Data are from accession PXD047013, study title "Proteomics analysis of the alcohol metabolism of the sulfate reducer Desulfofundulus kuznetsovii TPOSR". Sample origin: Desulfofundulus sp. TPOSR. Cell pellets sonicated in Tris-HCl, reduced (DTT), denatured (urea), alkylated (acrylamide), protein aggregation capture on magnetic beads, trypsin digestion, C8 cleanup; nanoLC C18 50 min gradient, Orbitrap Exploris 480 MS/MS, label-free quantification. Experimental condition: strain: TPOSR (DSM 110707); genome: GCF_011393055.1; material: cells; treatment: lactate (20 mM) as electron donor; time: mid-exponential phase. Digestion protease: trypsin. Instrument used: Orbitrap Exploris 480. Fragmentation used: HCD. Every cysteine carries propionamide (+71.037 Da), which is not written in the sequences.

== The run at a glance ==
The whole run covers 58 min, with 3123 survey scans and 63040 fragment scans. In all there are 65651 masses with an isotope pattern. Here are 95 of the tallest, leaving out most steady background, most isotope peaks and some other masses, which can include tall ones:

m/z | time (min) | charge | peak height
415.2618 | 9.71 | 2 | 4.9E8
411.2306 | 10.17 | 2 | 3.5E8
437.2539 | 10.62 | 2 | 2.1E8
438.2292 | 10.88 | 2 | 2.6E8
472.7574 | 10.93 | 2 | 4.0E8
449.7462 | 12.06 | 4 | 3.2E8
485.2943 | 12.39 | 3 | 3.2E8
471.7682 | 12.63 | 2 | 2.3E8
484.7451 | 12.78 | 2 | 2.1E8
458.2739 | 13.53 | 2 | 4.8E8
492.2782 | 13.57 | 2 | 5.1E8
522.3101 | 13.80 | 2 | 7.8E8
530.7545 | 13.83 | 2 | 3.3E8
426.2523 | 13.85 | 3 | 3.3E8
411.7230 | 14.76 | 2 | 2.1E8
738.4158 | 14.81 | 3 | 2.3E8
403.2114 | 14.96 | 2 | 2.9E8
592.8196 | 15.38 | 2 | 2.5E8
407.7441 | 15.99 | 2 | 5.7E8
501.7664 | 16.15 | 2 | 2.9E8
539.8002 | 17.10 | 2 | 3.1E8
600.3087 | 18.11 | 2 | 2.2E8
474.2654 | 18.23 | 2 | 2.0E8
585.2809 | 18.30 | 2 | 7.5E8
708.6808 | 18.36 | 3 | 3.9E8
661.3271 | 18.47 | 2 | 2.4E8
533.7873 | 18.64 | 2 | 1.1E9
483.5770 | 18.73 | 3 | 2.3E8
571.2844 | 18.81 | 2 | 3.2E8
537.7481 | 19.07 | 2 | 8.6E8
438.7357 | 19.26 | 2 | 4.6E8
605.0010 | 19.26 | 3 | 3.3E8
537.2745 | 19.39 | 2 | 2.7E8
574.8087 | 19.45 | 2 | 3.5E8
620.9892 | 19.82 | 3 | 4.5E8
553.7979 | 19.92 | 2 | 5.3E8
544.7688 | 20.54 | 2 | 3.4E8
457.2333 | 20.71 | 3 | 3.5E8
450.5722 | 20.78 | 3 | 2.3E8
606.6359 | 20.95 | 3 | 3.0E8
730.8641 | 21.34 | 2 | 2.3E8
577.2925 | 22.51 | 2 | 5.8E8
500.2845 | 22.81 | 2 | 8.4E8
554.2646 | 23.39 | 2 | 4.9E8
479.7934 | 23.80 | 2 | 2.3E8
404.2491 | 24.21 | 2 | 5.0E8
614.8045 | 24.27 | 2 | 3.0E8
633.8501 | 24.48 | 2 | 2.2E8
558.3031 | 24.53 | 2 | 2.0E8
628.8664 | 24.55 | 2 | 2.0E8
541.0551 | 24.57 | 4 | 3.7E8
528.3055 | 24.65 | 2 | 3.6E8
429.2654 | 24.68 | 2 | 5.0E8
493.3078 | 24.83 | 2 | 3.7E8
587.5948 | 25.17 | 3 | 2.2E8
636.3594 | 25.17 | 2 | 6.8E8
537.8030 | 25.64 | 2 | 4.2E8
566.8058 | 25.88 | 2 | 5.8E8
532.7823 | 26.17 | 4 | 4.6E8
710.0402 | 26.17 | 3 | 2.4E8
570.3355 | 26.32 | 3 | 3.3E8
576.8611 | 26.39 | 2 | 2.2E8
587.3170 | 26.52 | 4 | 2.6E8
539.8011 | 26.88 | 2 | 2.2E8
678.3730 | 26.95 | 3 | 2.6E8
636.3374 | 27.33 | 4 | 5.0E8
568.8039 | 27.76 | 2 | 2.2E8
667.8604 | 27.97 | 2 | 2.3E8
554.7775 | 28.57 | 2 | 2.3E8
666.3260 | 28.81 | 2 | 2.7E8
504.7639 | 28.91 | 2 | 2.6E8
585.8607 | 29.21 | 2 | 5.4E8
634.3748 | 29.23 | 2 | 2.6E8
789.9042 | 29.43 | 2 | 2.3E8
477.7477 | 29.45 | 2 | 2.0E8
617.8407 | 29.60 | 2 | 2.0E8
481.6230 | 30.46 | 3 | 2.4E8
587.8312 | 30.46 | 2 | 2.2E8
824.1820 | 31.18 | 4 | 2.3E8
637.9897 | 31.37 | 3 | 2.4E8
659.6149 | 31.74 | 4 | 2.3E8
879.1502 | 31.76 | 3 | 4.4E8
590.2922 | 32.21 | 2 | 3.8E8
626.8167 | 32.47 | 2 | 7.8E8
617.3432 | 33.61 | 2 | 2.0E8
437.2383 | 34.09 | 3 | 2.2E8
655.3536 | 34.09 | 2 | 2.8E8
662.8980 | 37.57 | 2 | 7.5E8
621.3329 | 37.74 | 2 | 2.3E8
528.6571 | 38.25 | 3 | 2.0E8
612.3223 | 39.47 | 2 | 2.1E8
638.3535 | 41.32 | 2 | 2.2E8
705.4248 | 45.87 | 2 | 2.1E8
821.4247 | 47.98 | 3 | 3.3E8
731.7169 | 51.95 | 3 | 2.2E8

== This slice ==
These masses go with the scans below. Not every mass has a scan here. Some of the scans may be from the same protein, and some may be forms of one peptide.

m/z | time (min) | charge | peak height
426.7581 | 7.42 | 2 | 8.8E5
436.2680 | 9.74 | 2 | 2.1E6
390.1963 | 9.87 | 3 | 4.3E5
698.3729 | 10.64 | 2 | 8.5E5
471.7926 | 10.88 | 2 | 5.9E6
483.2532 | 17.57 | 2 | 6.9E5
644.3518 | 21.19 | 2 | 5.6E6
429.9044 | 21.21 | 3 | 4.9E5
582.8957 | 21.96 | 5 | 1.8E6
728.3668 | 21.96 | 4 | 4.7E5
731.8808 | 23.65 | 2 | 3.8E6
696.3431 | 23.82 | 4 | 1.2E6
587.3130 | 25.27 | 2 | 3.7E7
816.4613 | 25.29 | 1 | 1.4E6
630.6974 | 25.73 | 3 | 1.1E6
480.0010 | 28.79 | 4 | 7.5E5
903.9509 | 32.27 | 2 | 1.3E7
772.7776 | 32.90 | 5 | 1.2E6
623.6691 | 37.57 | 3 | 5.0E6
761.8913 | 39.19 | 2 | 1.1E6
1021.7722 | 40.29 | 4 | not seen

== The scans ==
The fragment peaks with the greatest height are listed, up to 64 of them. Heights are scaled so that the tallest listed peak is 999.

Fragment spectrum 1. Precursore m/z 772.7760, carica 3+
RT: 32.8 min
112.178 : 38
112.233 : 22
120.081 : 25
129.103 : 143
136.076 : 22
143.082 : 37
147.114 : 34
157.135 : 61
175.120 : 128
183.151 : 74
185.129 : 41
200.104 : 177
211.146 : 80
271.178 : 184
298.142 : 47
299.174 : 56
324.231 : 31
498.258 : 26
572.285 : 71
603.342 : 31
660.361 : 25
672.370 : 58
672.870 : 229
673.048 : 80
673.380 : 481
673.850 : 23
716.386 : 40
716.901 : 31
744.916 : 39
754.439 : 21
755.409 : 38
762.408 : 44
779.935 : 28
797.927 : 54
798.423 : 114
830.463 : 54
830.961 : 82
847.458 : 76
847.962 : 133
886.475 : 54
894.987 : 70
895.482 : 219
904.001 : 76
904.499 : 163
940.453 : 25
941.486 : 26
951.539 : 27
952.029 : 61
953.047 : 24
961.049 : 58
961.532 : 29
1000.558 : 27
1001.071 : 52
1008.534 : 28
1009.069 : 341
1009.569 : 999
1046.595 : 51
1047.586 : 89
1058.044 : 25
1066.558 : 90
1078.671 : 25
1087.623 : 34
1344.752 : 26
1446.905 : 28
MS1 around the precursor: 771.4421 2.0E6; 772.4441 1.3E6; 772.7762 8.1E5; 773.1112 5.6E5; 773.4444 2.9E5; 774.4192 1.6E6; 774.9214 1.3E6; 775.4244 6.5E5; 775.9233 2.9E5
Proposed peptide: AAGVPIIVAINKIDRPDANPDR via the M+1 peak
ID confidence: 90%
Also possible: -
Protein: Translation initiation factor IF-2 (infB, A0A1M6B4N7, Desulfofundulus thermosubterraneus)
Annotation: b2+ at 143.082 | y1+ at 175.120 | b3+ at 200.104 | a4+ at 271.178 | b4+ at 299.174 | internal PII at 324.231 | y5+ at 572.285 | y13++ at 762.408 | y14++ at 797.927 | y14++ isotope at 798.423 | y15++ at 847.458 | y15++ isotope at 847.962 | y16-H2O++ at 894.987 | y16-NH3++ at 895.482 | y16++ at 904.001 | y16++ isotope at 904.499 | y17-H2O++ at 951.539 | y17-NH3++ at 952.029 | y18-NH3++ at 1000.558 | y18++ at 1009.069 | y18++ isotope at 1009.569

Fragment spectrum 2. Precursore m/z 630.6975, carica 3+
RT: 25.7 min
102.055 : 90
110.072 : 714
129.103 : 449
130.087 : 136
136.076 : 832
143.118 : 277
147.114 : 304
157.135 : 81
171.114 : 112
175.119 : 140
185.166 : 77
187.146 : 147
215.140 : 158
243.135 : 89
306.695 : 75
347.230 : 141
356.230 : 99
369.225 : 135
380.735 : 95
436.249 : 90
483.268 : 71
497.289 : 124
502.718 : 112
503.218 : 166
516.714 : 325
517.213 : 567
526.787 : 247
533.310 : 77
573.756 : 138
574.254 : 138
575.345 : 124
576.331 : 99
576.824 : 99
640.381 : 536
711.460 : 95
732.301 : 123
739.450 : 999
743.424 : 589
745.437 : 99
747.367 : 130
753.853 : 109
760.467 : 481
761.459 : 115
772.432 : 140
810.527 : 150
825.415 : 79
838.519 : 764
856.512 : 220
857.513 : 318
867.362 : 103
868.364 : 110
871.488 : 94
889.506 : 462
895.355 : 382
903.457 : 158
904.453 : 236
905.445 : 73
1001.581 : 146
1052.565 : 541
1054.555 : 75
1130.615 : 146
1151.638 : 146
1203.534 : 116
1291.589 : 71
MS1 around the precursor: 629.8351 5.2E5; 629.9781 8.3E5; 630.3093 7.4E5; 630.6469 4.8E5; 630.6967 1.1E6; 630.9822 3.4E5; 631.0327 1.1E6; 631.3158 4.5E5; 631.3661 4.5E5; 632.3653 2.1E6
Proposed peptide: VIRDGVVVYEGKLDSLK
ID confidence: 99%
Also possible: -
Protein: Translation initiation factor IF-2 (infB, A0A1M6B4N7, Desulfofundulus thermosubterraneus)
Annotation: Imm-E at 102.055 | y1-H2O+ at 129.103 | y1-NH3+ at 130.087 | Imm-Y at 136.076 | y1+ at 147.114 | a2+ at 185.166 | y3+ at 347.230 | y7++ at 380.735 | y8-H2O++ at 436.249 | y9++ at 526.787 | y5+ at 575.345 | b6+ at 640.381 | b7+ at 739.450 | y7+ at 760.467 | b14++ at 772.432 | a8+ at 810.527 | b8+ at 838.519 | y8-H2O+ at 871.488 | y8+ at 889.506 | b9+ at 1001.581 | y9+ at 1052.565 | b10+ at 1130.615 | y10+ at 1151.638

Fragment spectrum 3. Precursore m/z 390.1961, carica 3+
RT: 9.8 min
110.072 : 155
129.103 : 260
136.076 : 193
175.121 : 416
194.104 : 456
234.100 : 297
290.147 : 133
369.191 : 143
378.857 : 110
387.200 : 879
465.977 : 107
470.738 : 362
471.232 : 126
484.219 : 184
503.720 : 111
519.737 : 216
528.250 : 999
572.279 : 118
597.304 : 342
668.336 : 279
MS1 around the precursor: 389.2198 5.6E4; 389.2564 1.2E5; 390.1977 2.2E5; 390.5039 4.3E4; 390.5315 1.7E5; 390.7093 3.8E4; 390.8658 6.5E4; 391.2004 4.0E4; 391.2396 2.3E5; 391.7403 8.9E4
Proposed peptide: IDRPDANPDR
ID confidence: 99%
Also possible: -
Protein: Translation initiation factor IF-2 (infB, A0A1M6B4N7, Desulfofundulus thermosubterraneus)
Annotation: y1+ at 175.121 | y3++ at 194.104 | y2+ at 290.147 | y3-H2O+ at 369.191 | y3+ at 387.200 | y8++ at 470.738 | y4-NH3+ at 484.219 | y9-NH3++ at 519.737 | y9++ at 528.250 | y5+ at 572.279 | b5+ at 597.304 | b6+ at 668.336

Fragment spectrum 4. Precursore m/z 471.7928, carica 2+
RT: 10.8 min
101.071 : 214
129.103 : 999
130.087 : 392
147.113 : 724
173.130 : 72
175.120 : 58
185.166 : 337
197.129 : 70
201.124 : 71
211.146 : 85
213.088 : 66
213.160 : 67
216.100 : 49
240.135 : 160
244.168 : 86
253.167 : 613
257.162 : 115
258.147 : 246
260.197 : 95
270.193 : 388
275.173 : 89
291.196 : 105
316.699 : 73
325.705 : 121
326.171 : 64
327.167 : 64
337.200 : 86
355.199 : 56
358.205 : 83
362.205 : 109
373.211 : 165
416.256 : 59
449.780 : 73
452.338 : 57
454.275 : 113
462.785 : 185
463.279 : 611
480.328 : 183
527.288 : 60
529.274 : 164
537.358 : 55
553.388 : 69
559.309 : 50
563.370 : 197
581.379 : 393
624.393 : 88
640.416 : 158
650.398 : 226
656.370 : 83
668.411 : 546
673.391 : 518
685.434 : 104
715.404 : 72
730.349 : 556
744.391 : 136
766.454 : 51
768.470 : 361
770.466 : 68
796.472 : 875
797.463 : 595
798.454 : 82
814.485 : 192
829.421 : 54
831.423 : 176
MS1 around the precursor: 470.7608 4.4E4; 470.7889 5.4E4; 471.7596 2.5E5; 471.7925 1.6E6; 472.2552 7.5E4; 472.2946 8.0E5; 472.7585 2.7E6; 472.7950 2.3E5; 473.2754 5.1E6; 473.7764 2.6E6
Proposed peptide: LRPLTSQK
ID confidence: 90%
Also possible: -
Protein: Translation initiation factor IF-2 (infB, A0A1M6B4N7, Desulfofundulus thermosubterraneus)
Annotation: Imm-Q at 101.071 | y1-H2O+ at 129.103 | y1-NH3+ at 130.087 | y1+ at 147.113 | internal PL at 211.146 | internal SQ at 216.100 | b2-NH3+ at 253.167 | y2-H2O+ at 257.162 | y2-NH3+ at 258.147 | b2+ at 270.193 | y2+ at 275.173 | b5++ at 291.196 | b6-H2O++ at 325.705 | y6++ at 337.200 | y3+ at 362.205 | a4+ at 452.338 | parent-H2O++ at 462.785 | parent-NH3++ at 463.279 | b4+ at 480.328 | internal PLTSQ at 527.288 | a5+ at 553.388 | y5-NH3+ at 559.309 | b5-H2O+ at 563.370 | b5+ at 581.379 | a6+ at 640.416 | b6-H2O+ at 650.398 | y6-NH3+ at 656.370 | b6+ at 668.411 | y6+ at 673.391 | b7+ at 796.472

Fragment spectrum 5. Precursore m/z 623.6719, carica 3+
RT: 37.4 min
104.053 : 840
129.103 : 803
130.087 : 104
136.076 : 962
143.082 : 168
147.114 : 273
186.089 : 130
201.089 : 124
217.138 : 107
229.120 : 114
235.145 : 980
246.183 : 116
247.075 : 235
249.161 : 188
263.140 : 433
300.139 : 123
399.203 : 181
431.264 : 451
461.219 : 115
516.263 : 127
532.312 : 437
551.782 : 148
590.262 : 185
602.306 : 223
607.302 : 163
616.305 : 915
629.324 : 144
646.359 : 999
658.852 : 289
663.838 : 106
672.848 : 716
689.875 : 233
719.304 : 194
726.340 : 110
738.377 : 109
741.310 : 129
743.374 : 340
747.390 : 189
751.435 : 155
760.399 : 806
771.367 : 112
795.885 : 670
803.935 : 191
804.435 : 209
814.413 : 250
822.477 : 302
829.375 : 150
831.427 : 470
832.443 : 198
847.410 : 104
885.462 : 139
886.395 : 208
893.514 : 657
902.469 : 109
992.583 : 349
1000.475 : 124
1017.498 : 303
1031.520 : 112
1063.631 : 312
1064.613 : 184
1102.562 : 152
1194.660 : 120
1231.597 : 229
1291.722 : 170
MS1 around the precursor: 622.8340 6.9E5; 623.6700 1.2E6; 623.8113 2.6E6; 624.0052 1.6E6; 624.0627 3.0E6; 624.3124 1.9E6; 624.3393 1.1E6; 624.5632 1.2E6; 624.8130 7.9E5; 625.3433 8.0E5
Proposed peptide: unknown
A peptide near this m/z would explain some peaks: GGKSMEEKLAAEIMDAANNTGGAVK/4 at m/z 623.81, with y1+ at 147.114 | y2+ at 246.183 | y5+ at 431.264 | b5+ at 461.219 | y6+ at 532.312 | b6+ at 590.262 | b7+ at 719.304 | y8+ at 760.399 | y9+ at 831.427 | y10+ at 902.469 | y11+ at 1017.498 | b10+ at 1031.520 | b11+ at 1102.562 | b12+ at 1231.597

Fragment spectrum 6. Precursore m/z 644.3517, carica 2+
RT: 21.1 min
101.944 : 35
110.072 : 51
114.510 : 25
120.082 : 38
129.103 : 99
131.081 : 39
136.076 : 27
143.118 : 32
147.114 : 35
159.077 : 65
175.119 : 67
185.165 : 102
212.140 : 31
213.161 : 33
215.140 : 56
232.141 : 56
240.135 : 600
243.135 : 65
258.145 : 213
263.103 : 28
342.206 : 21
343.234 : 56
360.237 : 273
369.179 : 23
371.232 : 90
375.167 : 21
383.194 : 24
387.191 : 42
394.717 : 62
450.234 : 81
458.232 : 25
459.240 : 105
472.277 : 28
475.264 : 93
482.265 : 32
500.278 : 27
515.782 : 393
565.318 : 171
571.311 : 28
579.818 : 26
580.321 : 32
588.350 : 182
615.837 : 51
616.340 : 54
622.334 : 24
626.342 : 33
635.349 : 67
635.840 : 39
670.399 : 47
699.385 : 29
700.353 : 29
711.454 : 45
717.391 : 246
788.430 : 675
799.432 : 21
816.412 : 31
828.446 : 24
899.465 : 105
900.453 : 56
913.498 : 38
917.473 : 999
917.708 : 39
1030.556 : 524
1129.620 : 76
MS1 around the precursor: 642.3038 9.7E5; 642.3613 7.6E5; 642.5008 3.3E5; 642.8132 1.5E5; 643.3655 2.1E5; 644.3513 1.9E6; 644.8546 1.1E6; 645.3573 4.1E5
Proposed peptide: GTVIEAELDKGR
ID confidence: 99%
Also possible: -
Protein: Translation initiation factor IF-2 (infB, A0A1M6B4N7, Desulfofundulus thermosubterraneus)
Annotation: a2+ at 131.081 | b2+ at 159.077 | y1+ at 175.119 | internal VI-CO at 185.165 | internal VI at 213.161 | internal IE-CO at 215.140 | y2+ at 232.141 | b3-H2O+ at 240.135 | internal IE at 243.135 | b3+ at 258.145 | internal VIE at 342.206 | a4+ at 343.234 | y3+ at 360.237 | b4+ at 371.232 | y7++ at 394.717 | y8-H2O++ at 450.234 | y8++ at 459.240 | a5+ at 472.277 | y4+ at 475.264 | b5-H2O+ at 482.265 | b5+ at 500.278 | y9++ at 515.782 | y10++ at 565.318 | b6+ at 571.311 | y5+ at 588.350 | y11++ at 615.837 | y11++ isotope at 616.340 | parent-H2O++ at 635.349 | parent-NH3++ at 635.840 | y6-H2O+ at 699.385 | b7+ at 700.353 | y6+ at 717.391 | y7+ at 788.430 | y8-H2O+ at 899.465 | y8-NH3+ at 900.453 | y8+ at 917.473 | y9+ at 1030.556 | y10+ at 1129.620

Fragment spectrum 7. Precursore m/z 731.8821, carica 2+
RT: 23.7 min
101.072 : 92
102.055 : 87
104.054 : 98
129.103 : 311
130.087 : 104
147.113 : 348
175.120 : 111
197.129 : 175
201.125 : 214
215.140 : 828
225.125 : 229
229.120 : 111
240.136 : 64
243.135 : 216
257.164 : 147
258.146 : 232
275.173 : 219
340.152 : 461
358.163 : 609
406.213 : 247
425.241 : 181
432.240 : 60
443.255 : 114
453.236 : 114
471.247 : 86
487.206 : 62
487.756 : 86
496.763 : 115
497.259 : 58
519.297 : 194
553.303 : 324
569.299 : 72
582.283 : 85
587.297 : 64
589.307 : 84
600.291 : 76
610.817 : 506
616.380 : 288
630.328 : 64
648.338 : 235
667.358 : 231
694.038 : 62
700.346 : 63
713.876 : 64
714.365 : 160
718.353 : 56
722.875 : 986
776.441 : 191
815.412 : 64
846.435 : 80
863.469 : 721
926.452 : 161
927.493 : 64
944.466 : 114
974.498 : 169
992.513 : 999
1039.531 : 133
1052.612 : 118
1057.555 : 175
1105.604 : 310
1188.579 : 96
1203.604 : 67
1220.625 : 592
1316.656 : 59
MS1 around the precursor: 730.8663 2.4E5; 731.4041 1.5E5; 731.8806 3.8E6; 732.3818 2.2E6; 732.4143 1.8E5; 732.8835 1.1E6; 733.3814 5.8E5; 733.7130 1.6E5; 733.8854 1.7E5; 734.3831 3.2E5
Proposed peptide: ELDIESKELMQK
ID confidence: 99%
Also possible: -
Protein: Translation initiation factor IF-2 (infB, A0A1M6B4N7, Desulfofundulus thermosubterraneus)
Annotation: Imm-Q at 101.072 | a1+ at 102.055 | Imm-M at 104.054 | y1-H2O+ at 129.103 | y1-NH3+ at 130.087 | y1+ at 147.113 | internal LD-CO at 201.125 | a2+ at 215.140 | b2-H2O+ at 225.125 | internal LD at 229.120 | b2+ at 243.135 | y2-H2O+ at 257.164 | y2-NH3+ at 258.146 | y2+ at 275.173 | b3-H2O+ at 340.152 | b3+ at 358.163 | y3+ at 406.213 | y7++ at 432.240 | a4+ at 443.255 | b4-H2O+ at 453.236 | b4+ at 471.247 | y8-H2O++ at 487.756 | y8++ at 496.763 | y4+ at 519.297 | y9++ at 553.303 | b5-H2O+ at 582.283 | b5+ at 600.291 | y10++ at 610.817 | y5-H2O+ at 630.328 | y5+ at 648.338 | y11++ at 667.358 | parent-H2O++ at 722.875 | y6+ at 776.441 | b7+ at 815.412 | y7-NH3+ at 846.435 | y7+ at 863.469 | b8-H2O+ at 926.452 | b8+ at 944.466 | y8-H2O+ at 974.498 | y8+ at 992.513 | b9-H2O+ at 1039.531 | b9+ at 1057.555 | y9+ at 1105.604 | b10+ at 1188.579 | y10-NH3+ at 1203.604 | y10+ at 1220.625 | b11+ at 1316.656

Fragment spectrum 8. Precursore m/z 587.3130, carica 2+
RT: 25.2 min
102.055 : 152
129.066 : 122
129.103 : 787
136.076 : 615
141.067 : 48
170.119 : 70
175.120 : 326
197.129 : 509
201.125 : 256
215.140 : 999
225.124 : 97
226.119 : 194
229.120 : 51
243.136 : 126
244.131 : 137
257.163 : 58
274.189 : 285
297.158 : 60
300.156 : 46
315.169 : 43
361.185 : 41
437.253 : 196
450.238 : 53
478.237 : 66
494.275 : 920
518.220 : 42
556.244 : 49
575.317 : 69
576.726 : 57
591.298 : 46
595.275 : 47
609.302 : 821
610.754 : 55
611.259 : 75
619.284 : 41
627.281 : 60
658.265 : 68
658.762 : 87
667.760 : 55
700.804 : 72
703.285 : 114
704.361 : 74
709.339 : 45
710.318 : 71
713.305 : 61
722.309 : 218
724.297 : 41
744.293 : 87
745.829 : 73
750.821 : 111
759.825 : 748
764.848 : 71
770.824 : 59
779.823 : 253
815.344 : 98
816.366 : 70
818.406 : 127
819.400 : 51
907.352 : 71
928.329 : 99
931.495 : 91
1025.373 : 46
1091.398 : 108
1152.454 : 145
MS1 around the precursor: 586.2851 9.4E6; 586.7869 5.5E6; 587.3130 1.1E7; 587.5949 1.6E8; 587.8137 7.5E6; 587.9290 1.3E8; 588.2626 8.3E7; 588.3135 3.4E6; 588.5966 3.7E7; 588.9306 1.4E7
Proposed peptide: ELLNETLADR
ID confidence: 99%
Also possible: -
Protein: Translation initiation factor IF-2 (infB, A0A1M6B4N7, Desulfofundulus thermosubterraneus)
Annotation: a1+ at 102.055 | y1+ at 175.120 | a2+ at 215.140 | b2-H2O+ at 225.124 | b2+ at 243.136 | y3+ at 361.185 | y5+ at 575.317 | y6+ at 704.361 | y7+ at 818.406 | y8+ at 931.495

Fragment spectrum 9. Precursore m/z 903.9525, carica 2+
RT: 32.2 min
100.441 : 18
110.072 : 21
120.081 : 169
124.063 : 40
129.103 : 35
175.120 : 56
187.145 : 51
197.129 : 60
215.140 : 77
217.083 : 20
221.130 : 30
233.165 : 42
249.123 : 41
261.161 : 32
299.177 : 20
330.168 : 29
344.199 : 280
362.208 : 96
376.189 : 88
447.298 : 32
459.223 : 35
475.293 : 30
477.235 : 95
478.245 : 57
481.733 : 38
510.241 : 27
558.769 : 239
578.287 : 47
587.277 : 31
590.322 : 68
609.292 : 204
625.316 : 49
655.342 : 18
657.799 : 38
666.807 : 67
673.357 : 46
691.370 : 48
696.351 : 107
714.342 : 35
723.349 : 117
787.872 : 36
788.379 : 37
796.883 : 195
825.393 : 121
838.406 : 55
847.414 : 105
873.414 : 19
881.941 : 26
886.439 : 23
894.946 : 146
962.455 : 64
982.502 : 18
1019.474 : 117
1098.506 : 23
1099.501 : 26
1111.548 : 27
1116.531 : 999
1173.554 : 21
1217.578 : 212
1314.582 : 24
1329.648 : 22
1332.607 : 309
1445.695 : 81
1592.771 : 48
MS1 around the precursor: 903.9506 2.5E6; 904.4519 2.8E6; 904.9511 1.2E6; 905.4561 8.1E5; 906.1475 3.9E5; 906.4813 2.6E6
Proposed peptide: ITFLDTPGHEAFTAMR
ID confidence: 99%
Also possible: -
Protein: Translation initiation factor IF-2 (infB, A0A1M6B4N7, Desulfofundulus thermosubterraneus)
Annotation: Imm-H at 110.072 | Imm-F at 120.081 | y1+ at 175.120 | a2+ at 187.145 | b2-H2O+ at 197.129 | b2+ at 215.140 | internal DT at 217.083 | internal TF-CO at 221.130 | internal FL-CO at 233.165 | internal TF at 249.123 | internal FL at 261.161 | internal LDT at 330.168 | b3-H2O+ at 344.199 | b3+ at 362.208 | internal FLD at 376.189 | a4+ at 447.298 | b4+ at 475.293 | internal TFLD at 477.235 | y4+ at 478.245 | y8++ at 481.733 | y9++ at 510.241 | y10++ at 558.769 | b5+ at 590.322 | y11++ at 609.292 | y5+ at 625.316 | y12-H2O++ at 657.799 | y12++ at 666.807 | b6-H2O+ at 673.357 | b6+ at 691.370 | y6+ at 696.351 | y13-H2O++ at 714.342 | y13++ at 723.349 | y14-H2O++ at 787.872 | y14-H2O++ isotope at 788.379 | y14++ at 796.883 | y7+ at 825.393 | y15-H2O++ at 838.406 | y15++ at 847.414 | parent-H2O++ at 894.946 | y8+ at 962.455 | b9+ at 982.502 | y9+ at 1019.474 | y10-NH3+ at 1099.501 | b10+ at 1111.548 | y10+ at 1116.531 | y11+ at 1217.578 | b12+ at 1329.648 | y12+ at 1332.607 | y13+ at 1445.695 | y14+ at 1592.771

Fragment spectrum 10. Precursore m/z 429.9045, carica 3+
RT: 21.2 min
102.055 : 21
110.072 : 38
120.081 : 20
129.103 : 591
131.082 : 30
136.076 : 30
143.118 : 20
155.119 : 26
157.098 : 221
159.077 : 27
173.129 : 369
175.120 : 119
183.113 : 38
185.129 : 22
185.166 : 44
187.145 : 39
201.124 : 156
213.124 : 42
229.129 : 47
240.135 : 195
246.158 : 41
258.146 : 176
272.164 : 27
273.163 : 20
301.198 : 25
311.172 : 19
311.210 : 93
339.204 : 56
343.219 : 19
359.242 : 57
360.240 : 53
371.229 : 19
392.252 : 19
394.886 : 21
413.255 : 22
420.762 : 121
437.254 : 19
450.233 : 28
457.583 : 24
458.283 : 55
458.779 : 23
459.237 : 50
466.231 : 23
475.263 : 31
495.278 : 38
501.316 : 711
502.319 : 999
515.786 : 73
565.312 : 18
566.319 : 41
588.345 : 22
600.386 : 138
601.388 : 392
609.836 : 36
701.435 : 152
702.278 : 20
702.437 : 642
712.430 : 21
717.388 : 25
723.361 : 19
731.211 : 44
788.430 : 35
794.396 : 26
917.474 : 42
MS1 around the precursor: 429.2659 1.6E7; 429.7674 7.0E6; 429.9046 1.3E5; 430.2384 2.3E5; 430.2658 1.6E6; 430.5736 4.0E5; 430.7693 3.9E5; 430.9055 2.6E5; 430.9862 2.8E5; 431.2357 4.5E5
Same neutral mass as scan 6, in a different charge state and at about the same time. Shared peaks include scan 6's y4+, y5+, y6+, y7+, y8+, y8++, y9++ and y10++.
Proposed peptide: GTVIEAELDKGR
ID confidence: 90%
Also possible: -
Protein: Translation initiation factor IF-2 (infB, A0A1M6B4N7, Desulfofundulus thermosubterraneus)
Annotation: Imm-E at 102.055 | a2+ at 131.082 | b2+ at 159.077 | y1+ at 175.120 | y4-H2O++ at 229.129 | b3-H2O+ at 240.135 | b3+ at 258.146 | y3+ at 360.240 | b4+ at 371.229 | y8-H2O++ at 450.233 | y8++ at 459.237 | y4+ at 475.263 | y9++ at 515.786 | y10++ at 565.312 | y5+ at 588.345 | y6+ at 717.388 | y7+ at 788.430 | y8+ at 917.474

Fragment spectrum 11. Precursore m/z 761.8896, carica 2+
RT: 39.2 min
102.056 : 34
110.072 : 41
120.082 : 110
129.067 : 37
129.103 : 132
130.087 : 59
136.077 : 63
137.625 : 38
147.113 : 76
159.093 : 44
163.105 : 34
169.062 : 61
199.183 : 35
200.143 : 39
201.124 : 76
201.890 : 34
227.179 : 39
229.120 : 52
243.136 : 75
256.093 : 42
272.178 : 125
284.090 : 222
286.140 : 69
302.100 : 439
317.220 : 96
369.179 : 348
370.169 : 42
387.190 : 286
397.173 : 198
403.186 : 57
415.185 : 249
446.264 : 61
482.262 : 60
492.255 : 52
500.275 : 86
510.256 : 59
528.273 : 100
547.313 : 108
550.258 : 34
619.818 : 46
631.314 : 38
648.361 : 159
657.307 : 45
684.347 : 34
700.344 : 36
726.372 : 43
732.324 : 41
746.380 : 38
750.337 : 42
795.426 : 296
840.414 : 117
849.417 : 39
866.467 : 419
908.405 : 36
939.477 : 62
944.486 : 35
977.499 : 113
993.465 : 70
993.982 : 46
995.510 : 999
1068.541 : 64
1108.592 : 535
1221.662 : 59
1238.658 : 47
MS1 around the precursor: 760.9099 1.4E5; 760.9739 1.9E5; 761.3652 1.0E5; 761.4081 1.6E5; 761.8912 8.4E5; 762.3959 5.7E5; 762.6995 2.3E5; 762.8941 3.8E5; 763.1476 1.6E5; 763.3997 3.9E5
Proposed peptide: EGDIIEAFTTEAVK
ID confidence: 99%
Also possible: -
Protein: Translation initiation factor IF-2 (infB, A0A1M6B4N7, Desulfofundulus thermosubterraneus)
Annotation: a1+ at 102.056 | Imm-F at 120.082 | y1-H2O+ at 129.103 | y1-NH3+ at 130.087 | y1+ at 147.113 | b2-H2O+ at 169.062 | internal II-CO at 199.183 | internal DI-CO at 201.124 | internal II at 227.179 | internal DI at 229.120 | internal IE at 243.136 | b3-H2O+ at 284.090 | internal GDI at 286.140 | b3+ at 302.100 | y3+ at 317.220 | a4+ at 387.190 | b4-H2O+ at 397.173 | internal TTEA at 403.186 | b4+ at 415.185 | y4+ at 446.264 | a5+ at 500.275 | b5-H2O+ at 510.256 | b5+ at 528.273 | y5+ at 547.313 | y6+ at 648.361 | b6+ at 657.307 | y7+ at 795.426 | y8+ at 866.467 | y9-H2O+ at 977.499 | y9+ at 995.510 | y10+ at 1108.592

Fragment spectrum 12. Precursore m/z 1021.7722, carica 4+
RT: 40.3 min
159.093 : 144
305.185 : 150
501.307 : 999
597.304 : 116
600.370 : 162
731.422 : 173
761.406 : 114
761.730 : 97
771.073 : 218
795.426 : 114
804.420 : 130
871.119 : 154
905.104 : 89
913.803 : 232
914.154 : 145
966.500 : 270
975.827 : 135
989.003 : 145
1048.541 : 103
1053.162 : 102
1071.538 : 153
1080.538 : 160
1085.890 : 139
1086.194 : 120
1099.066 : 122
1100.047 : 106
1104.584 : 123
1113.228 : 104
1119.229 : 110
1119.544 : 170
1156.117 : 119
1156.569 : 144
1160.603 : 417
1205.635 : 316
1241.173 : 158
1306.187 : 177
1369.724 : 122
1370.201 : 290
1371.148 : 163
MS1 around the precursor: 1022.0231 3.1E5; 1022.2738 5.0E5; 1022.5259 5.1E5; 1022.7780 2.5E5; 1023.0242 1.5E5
Proposed peptide: IDRPDANPDRVKQQLTEYGLVAEEWGGDTVMVPVSAK
ID confidence: 60%
Also possible: -
Protein: Translation initiation factor IF-2 (infB, A0A1M6B4N7, Desulfofundulus thermosubterraneus), if the peptide is right
Annotation: Imm-W at 159.093 | y3+ at 305.185 | y5+ at 501.307 | b5+ at 597.304 | y6+ at 600.370 | y7+ at 731.422 | b17++ at 989.003 | b19++ at 1099.066 | y12+ at 1160.603 | b24++ at 1369.724

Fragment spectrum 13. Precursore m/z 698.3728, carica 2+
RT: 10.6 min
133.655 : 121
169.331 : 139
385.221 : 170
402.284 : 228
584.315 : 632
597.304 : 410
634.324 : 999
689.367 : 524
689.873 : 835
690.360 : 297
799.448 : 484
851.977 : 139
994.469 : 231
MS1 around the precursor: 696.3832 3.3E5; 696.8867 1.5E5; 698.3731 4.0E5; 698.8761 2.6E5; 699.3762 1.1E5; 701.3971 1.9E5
Compared with scan 3, this peptide measures about 227.16 Da heavier. Shared peaks include that scan's b5+. Shifted by that mass, divided by the ion's charge: that scan's y1+ to 402.284 (y3+ here), y5+ to 799.448 (y7+ here), y8++ to 584.315 (y10++ here).
Proposed peptide: IDRPDANPDRVK
ID confidence: 90%
Also possible: -
Protein: Translation initiation factor IF-2 (infB, A0A1M6B4N7, Desulfofundulus thermosubterraneus)
Annotation: b3+ at 385.221 | y3+ at 402.284 | y10++ at 584.315 | b5+ at 597.304 | parent-H2O++ at 689.367 | parent-H2O++ isotope at 689.873 | y7+ at 799.448 | b9+ at 994.469

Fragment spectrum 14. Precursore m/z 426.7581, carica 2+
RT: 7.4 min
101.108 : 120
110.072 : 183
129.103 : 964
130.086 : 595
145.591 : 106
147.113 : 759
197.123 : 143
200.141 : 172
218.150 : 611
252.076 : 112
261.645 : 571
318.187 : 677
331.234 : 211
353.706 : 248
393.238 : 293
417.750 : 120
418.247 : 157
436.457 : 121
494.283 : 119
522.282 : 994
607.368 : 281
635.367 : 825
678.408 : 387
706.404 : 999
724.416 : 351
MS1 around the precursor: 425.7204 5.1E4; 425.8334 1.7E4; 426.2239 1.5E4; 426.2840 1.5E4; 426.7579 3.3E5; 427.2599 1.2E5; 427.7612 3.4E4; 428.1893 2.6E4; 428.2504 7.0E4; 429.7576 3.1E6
Proposed peptide: RVHELAK
ID confidence: 95%
Also possible: -
Protein: Translation initiation factor IF-2 (infB, A0A1M6B4N7, Desulfofundulus thermosubterraneus)
Annotation: Imm-K at 101.108 | Imm-H at 110.072 | y1-H2O+ at 129.103 | y1-NH3+ at 130.086 | y1+ at 147.113 | y2-H2O+ at 200.141 | y2+ at 218.150 | b4++ at 261.645 | b5++ at 318.187 | y3+ at 331.234 | b6++ at 353.706 | b3+ at 393.238 | parent-H2O++ at 417.750 | parent-NH3++ at 418.247 | b4+ at 522.282 | a5+ at 607.368 | b5+ at 635.367 | a6+ at 678.408 | b6+ at 706.404

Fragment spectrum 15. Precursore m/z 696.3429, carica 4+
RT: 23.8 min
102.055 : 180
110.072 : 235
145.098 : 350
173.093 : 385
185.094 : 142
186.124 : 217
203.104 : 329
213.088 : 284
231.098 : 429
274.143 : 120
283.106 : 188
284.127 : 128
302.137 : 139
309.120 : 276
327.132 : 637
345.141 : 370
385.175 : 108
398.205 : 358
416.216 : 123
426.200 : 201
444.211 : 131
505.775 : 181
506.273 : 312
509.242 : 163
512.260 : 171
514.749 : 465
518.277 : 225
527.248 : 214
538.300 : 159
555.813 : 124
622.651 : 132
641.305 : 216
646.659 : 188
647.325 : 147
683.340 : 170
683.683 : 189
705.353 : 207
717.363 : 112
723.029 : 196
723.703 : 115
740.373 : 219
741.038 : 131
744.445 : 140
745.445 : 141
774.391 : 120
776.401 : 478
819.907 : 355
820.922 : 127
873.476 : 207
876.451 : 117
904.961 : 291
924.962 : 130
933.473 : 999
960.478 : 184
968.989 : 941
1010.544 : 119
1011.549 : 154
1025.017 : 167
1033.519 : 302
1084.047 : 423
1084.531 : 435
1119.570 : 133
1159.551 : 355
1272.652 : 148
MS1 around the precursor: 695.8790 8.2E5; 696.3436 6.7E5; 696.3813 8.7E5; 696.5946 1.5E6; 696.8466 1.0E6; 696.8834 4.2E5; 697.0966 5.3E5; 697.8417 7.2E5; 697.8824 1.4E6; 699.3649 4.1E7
Proposed peptide: ETNVTATEAGGITQHIGAYQVEHNNK
ID confidence: 99%
Also possible: -
Protein: Translation initiation factor IF-2 (infB, A0A1M6B4N7, Desulfofundulus thermosubterraneus)
Annotation: a1+ at 102.055 | Imm-H at 110.072 | internal TA-CO at 145.098 | internal TA at 173.093 | a2+ at 203.104 | b2-H2O+ at 213.088 | b2+ at 231.098 | internal TAT at 274.143 | internal ATE-H2O at 284.127 | internal ATE at 302.137 | b3-H2O+ at 327.132 | b3+ at 345.141 | a4+ at 416.216 | b4-H2O+ at 426.200 | b4+ at 444.211 | y4+ at 512.260 | b5-H2O+ at 527.248 | y17+++ at 622.651 | y5+ at 641.305 | y12++ at 705.353 | y20+++ at 723.029 | y6+ at 740.373 | y14++ at 819.907 | y15++ at 876.451 | y16++ at 904.961 | y17-NH3++ at 924.962 | y17++ at 933.473 | y18-NH3++ at 960.478 | y18++ at 968.989 | y19++ at 1033.519 | y20++ at 1084.047 | y9-H2O+ at 1084.531 | y10+ at 1159.551 | y11+ at 1272.652

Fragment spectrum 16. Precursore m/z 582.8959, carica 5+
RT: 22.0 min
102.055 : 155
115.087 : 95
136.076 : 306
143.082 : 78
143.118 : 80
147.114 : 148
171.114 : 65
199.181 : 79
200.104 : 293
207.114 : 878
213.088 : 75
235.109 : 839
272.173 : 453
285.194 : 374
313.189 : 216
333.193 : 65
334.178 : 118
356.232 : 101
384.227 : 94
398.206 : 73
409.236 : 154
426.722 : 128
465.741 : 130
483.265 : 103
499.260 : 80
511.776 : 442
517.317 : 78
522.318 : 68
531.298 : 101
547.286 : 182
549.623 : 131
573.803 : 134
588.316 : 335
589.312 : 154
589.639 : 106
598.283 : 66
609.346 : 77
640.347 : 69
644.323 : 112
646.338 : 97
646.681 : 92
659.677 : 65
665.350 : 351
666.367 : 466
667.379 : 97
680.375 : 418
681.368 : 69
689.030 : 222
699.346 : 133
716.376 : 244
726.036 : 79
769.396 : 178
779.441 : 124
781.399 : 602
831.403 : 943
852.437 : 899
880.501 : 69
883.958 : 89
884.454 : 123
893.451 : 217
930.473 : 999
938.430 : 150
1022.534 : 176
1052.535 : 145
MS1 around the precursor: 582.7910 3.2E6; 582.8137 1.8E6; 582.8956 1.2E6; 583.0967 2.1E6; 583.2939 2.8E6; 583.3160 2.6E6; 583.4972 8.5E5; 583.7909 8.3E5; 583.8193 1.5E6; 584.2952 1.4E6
Relative to scan 15, this peptide measures about 128.10 Da heavier. Moved by the same mass, divided by the ion's charge: scan 15's y4+ to 640.347 (y5+ here), y5+ to 769.396 (y6+ here), y14++ to 883.958 (y15++ here), y17+++ to 665.350 (y18+++ here).
Proposed peptide: ETNVTATEAGGITQHIGAYQVEHNNKK
ID confidence: 90%
Also possible: -
Protein: Translation initiation factor IF-2 (infB, A0A1M6B4N7, Desulfofundulus thermosubterraneus)
Annotation: a1+ at 102.055 | Imm-Y at 136.076 | y1+ at 147.114 | b2-H2O+ at 213.088 | y15+++ at 589.639 | b6-H2O+ at 598.283 | y5+ at 640.347 | y11++ at 644.323 | y17+++ at 646.338 | y18+++ at 665.350 | y19+++ at 689.030 | y6+ at 769.396 | y15++ at 883.958 | y15++ isotope at 884.454

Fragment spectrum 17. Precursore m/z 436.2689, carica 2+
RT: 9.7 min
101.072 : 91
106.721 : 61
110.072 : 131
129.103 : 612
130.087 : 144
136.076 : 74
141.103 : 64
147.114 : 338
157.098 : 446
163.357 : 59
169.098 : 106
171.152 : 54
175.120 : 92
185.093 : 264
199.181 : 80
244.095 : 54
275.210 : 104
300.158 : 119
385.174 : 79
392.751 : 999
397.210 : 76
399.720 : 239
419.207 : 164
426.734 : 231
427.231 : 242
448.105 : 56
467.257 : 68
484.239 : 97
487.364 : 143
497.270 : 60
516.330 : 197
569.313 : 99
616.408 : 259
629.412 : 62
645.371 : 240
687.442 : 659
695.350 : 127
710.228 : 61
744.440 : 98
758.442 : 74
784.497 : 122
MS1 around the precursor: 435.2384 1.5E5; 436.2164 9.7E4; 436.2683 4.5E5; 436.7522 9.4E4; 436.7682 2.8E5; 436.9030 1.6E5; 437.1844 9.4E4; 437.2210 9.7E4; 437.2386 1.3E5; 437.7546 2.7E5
Proposed peptide: SPAEVIKK
ID confidence: 99%
Also possible: -
Protein: Translation initiation factor IF-2 (infB, A0A1M6B4N7, Desulfofundulus thermosubterraneus)
Annotation: y1-H2O+ at 129.103 | y1-NH3+ at 130.087 | internal PA-CO at 141.103 | y1+ at 147.114 | a2+ at 157.098 | internal PA at 169.098 | b2+ at 185.093 | y2+ at 275.210 | internal AEV at 300.158 | b4+ at 385.174 | y7++ at 392.751 | internal PAEV at 397.210 | b5+ at 484.239 | y4+ at 487.364 | y5+ at 616.408 | y6+ at 687.442 | y7+ at 784.497

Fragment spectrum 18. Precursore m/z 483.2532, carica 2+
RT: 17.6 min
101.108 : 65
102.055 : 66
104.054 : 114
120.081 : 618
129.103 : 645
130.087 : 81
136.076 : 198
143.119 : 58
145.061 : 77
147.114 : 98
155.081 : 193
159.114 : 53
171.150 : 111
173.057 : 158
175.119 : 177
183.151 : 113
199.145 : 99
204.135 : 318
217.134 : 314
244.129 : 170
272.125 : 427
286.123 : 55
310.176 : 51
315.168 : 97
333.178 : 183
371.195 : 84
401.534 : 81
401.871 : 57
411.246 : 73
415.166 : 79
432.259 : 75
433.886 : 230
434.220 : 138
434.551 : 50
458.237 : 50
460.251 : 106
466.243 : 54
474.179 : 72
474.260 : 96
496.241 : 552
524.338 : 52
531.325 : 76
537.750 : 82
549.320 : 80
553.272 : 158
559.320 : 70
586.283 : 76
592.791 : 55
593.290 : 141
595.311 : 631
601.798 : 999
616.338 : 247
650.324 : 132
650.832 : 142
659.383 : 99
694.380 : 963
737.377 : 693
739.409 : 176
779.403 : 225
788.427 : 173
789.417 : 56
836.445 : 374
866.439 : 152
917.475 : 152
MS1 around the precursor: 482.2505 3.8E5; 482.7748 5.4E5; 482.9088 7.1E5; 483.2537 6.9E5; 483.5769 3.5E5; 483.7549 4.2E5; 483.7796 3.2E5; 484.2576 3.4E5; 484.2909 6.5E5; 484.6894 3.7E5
Proposed peptide: DGVVVYEGK
ID confidence: 99%
Also possible: -
Protein: Translation initiation factor IF-2 (infB, A0A1M6B4N7, Desulfofundulus thermosubterraneus)
Annotation: Imm-K at 101.108 | Imm-E at 102.055 | y1-H2O+ at 129.103 | y1-NH3+ at 130.087 | Imm-Y at 136.076 | a2+ at 145.061 | y1+ at 147.114 | b2+ at 173.057 | y2+ at 204.135 | a3+ at 244.129 | b3+ at 272.125 | y3-H2O+ at 315.168 | y3+ at 333.178 | b4+ at 371.195 | y4+ at 496.241 | y5+ at 595.311 | y6+ at 694.380
Likely interfering peptide: FPPGMEEQVREK/3 at m/z 482.91, with y3+ at 432.259 | y4+ at 531.325 | y5+ at 659.383 | y6+ at 788.427 | y7+ at 917.475

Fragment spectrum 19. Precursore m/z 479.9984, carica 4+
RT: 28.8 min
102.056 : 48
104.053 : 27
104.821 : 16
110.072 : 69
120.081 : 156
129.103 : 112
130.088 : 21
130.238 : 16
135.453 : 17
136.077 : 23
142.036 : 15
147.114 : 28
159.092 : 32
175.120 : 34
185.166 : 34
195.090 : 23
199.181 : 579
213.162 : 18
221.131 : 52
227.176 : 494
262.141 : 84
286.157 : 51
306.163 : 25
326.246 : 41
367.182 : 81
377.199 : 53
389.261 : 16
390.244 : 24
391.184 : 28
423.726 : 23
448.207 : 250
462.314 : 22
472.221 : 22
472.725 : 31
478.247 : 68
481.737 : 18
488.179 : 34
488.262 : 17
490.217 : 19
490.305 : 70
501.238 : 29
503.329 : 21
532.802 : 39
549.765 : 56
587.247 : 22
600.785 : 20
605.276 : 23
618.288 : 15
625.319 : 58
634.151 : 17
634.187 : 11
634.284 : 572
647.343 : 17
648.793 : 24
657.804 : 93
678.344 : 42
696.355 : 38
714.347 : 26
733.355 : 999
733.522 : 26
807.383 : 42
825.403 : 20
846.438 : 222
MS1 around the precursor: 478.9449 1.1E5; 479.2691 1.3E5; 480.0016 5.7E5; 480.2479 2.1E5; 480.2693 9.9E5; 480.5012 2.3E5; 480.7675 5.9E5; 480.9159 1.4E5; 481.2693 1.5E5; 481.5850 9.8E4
Proposed peptide: none found

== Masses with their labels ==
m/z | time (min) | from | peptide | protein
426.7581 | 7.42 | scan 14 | RVHELAK | infB
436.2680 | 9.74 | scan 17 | SPAEVIKK | infB
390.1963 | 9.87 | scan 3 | IDRPDANPDR | infB
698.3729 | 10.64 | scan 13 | IDRPDANPDRVK | infB
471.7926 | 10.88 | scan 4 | LRPLTSQK | infB
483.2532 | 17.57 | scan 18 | DGVVVYEGK | infB
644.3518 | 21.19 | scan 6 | GTVIEAELDKGR | infB
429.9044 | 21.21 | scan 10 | GTVIEAELDKGR | infB
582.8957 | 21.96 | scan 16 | ETNVTATEAGGITQHIGAYQVEHNNKK | infB
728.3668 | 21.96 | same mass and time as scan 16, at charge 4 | ETNVTATEAGGITQHIGAYQVEHNNKK | infB
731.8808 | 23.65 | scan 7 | ELDIESKELMQK | infB
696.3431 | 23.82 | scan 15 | ETNVTATEAGGITQHIGAYQVEHNNK | infB
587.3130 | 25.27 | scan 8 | ELLNETLADR | infB
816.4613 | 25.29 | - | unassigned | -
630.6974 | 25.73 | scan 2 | VIRDGVVVYEGKLDSLK | infB
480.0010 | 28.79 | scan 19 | unassigned | -
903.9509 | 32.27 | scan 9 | ITFLDTPGHEAFTAMR | infB
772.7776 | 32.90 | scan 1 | AAGVPIIVAINKIDRPDANPDR via the M+1 peak | infB
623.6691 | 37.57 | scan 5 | unassigned | -
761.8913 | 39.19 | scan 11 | EGDIIEAFTTEAVK | infB
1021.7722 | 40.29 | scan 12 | IDRPDANPDRVKQQLTEYGLVAEEWGGDTVMVPVSAK (uncertain) | infB, if the peptide is right

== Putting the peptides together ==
- Scans 1, 2, 3, 4, 6, 7, 8, 9, 10, 11, 13, 14, 15, 16, 17 and 18: 15 peptides of Translation initiation factor IF-2 (infB, A0A1M6B4N7, Desulfofundulus thermosubterraneus). These scans cover residues 5-23, 232-241, 243-250, 287-294, 373-415, 448-471, 527-538, 791-807 and 834-847 of its 851 residues. Scan 12 may belong here too.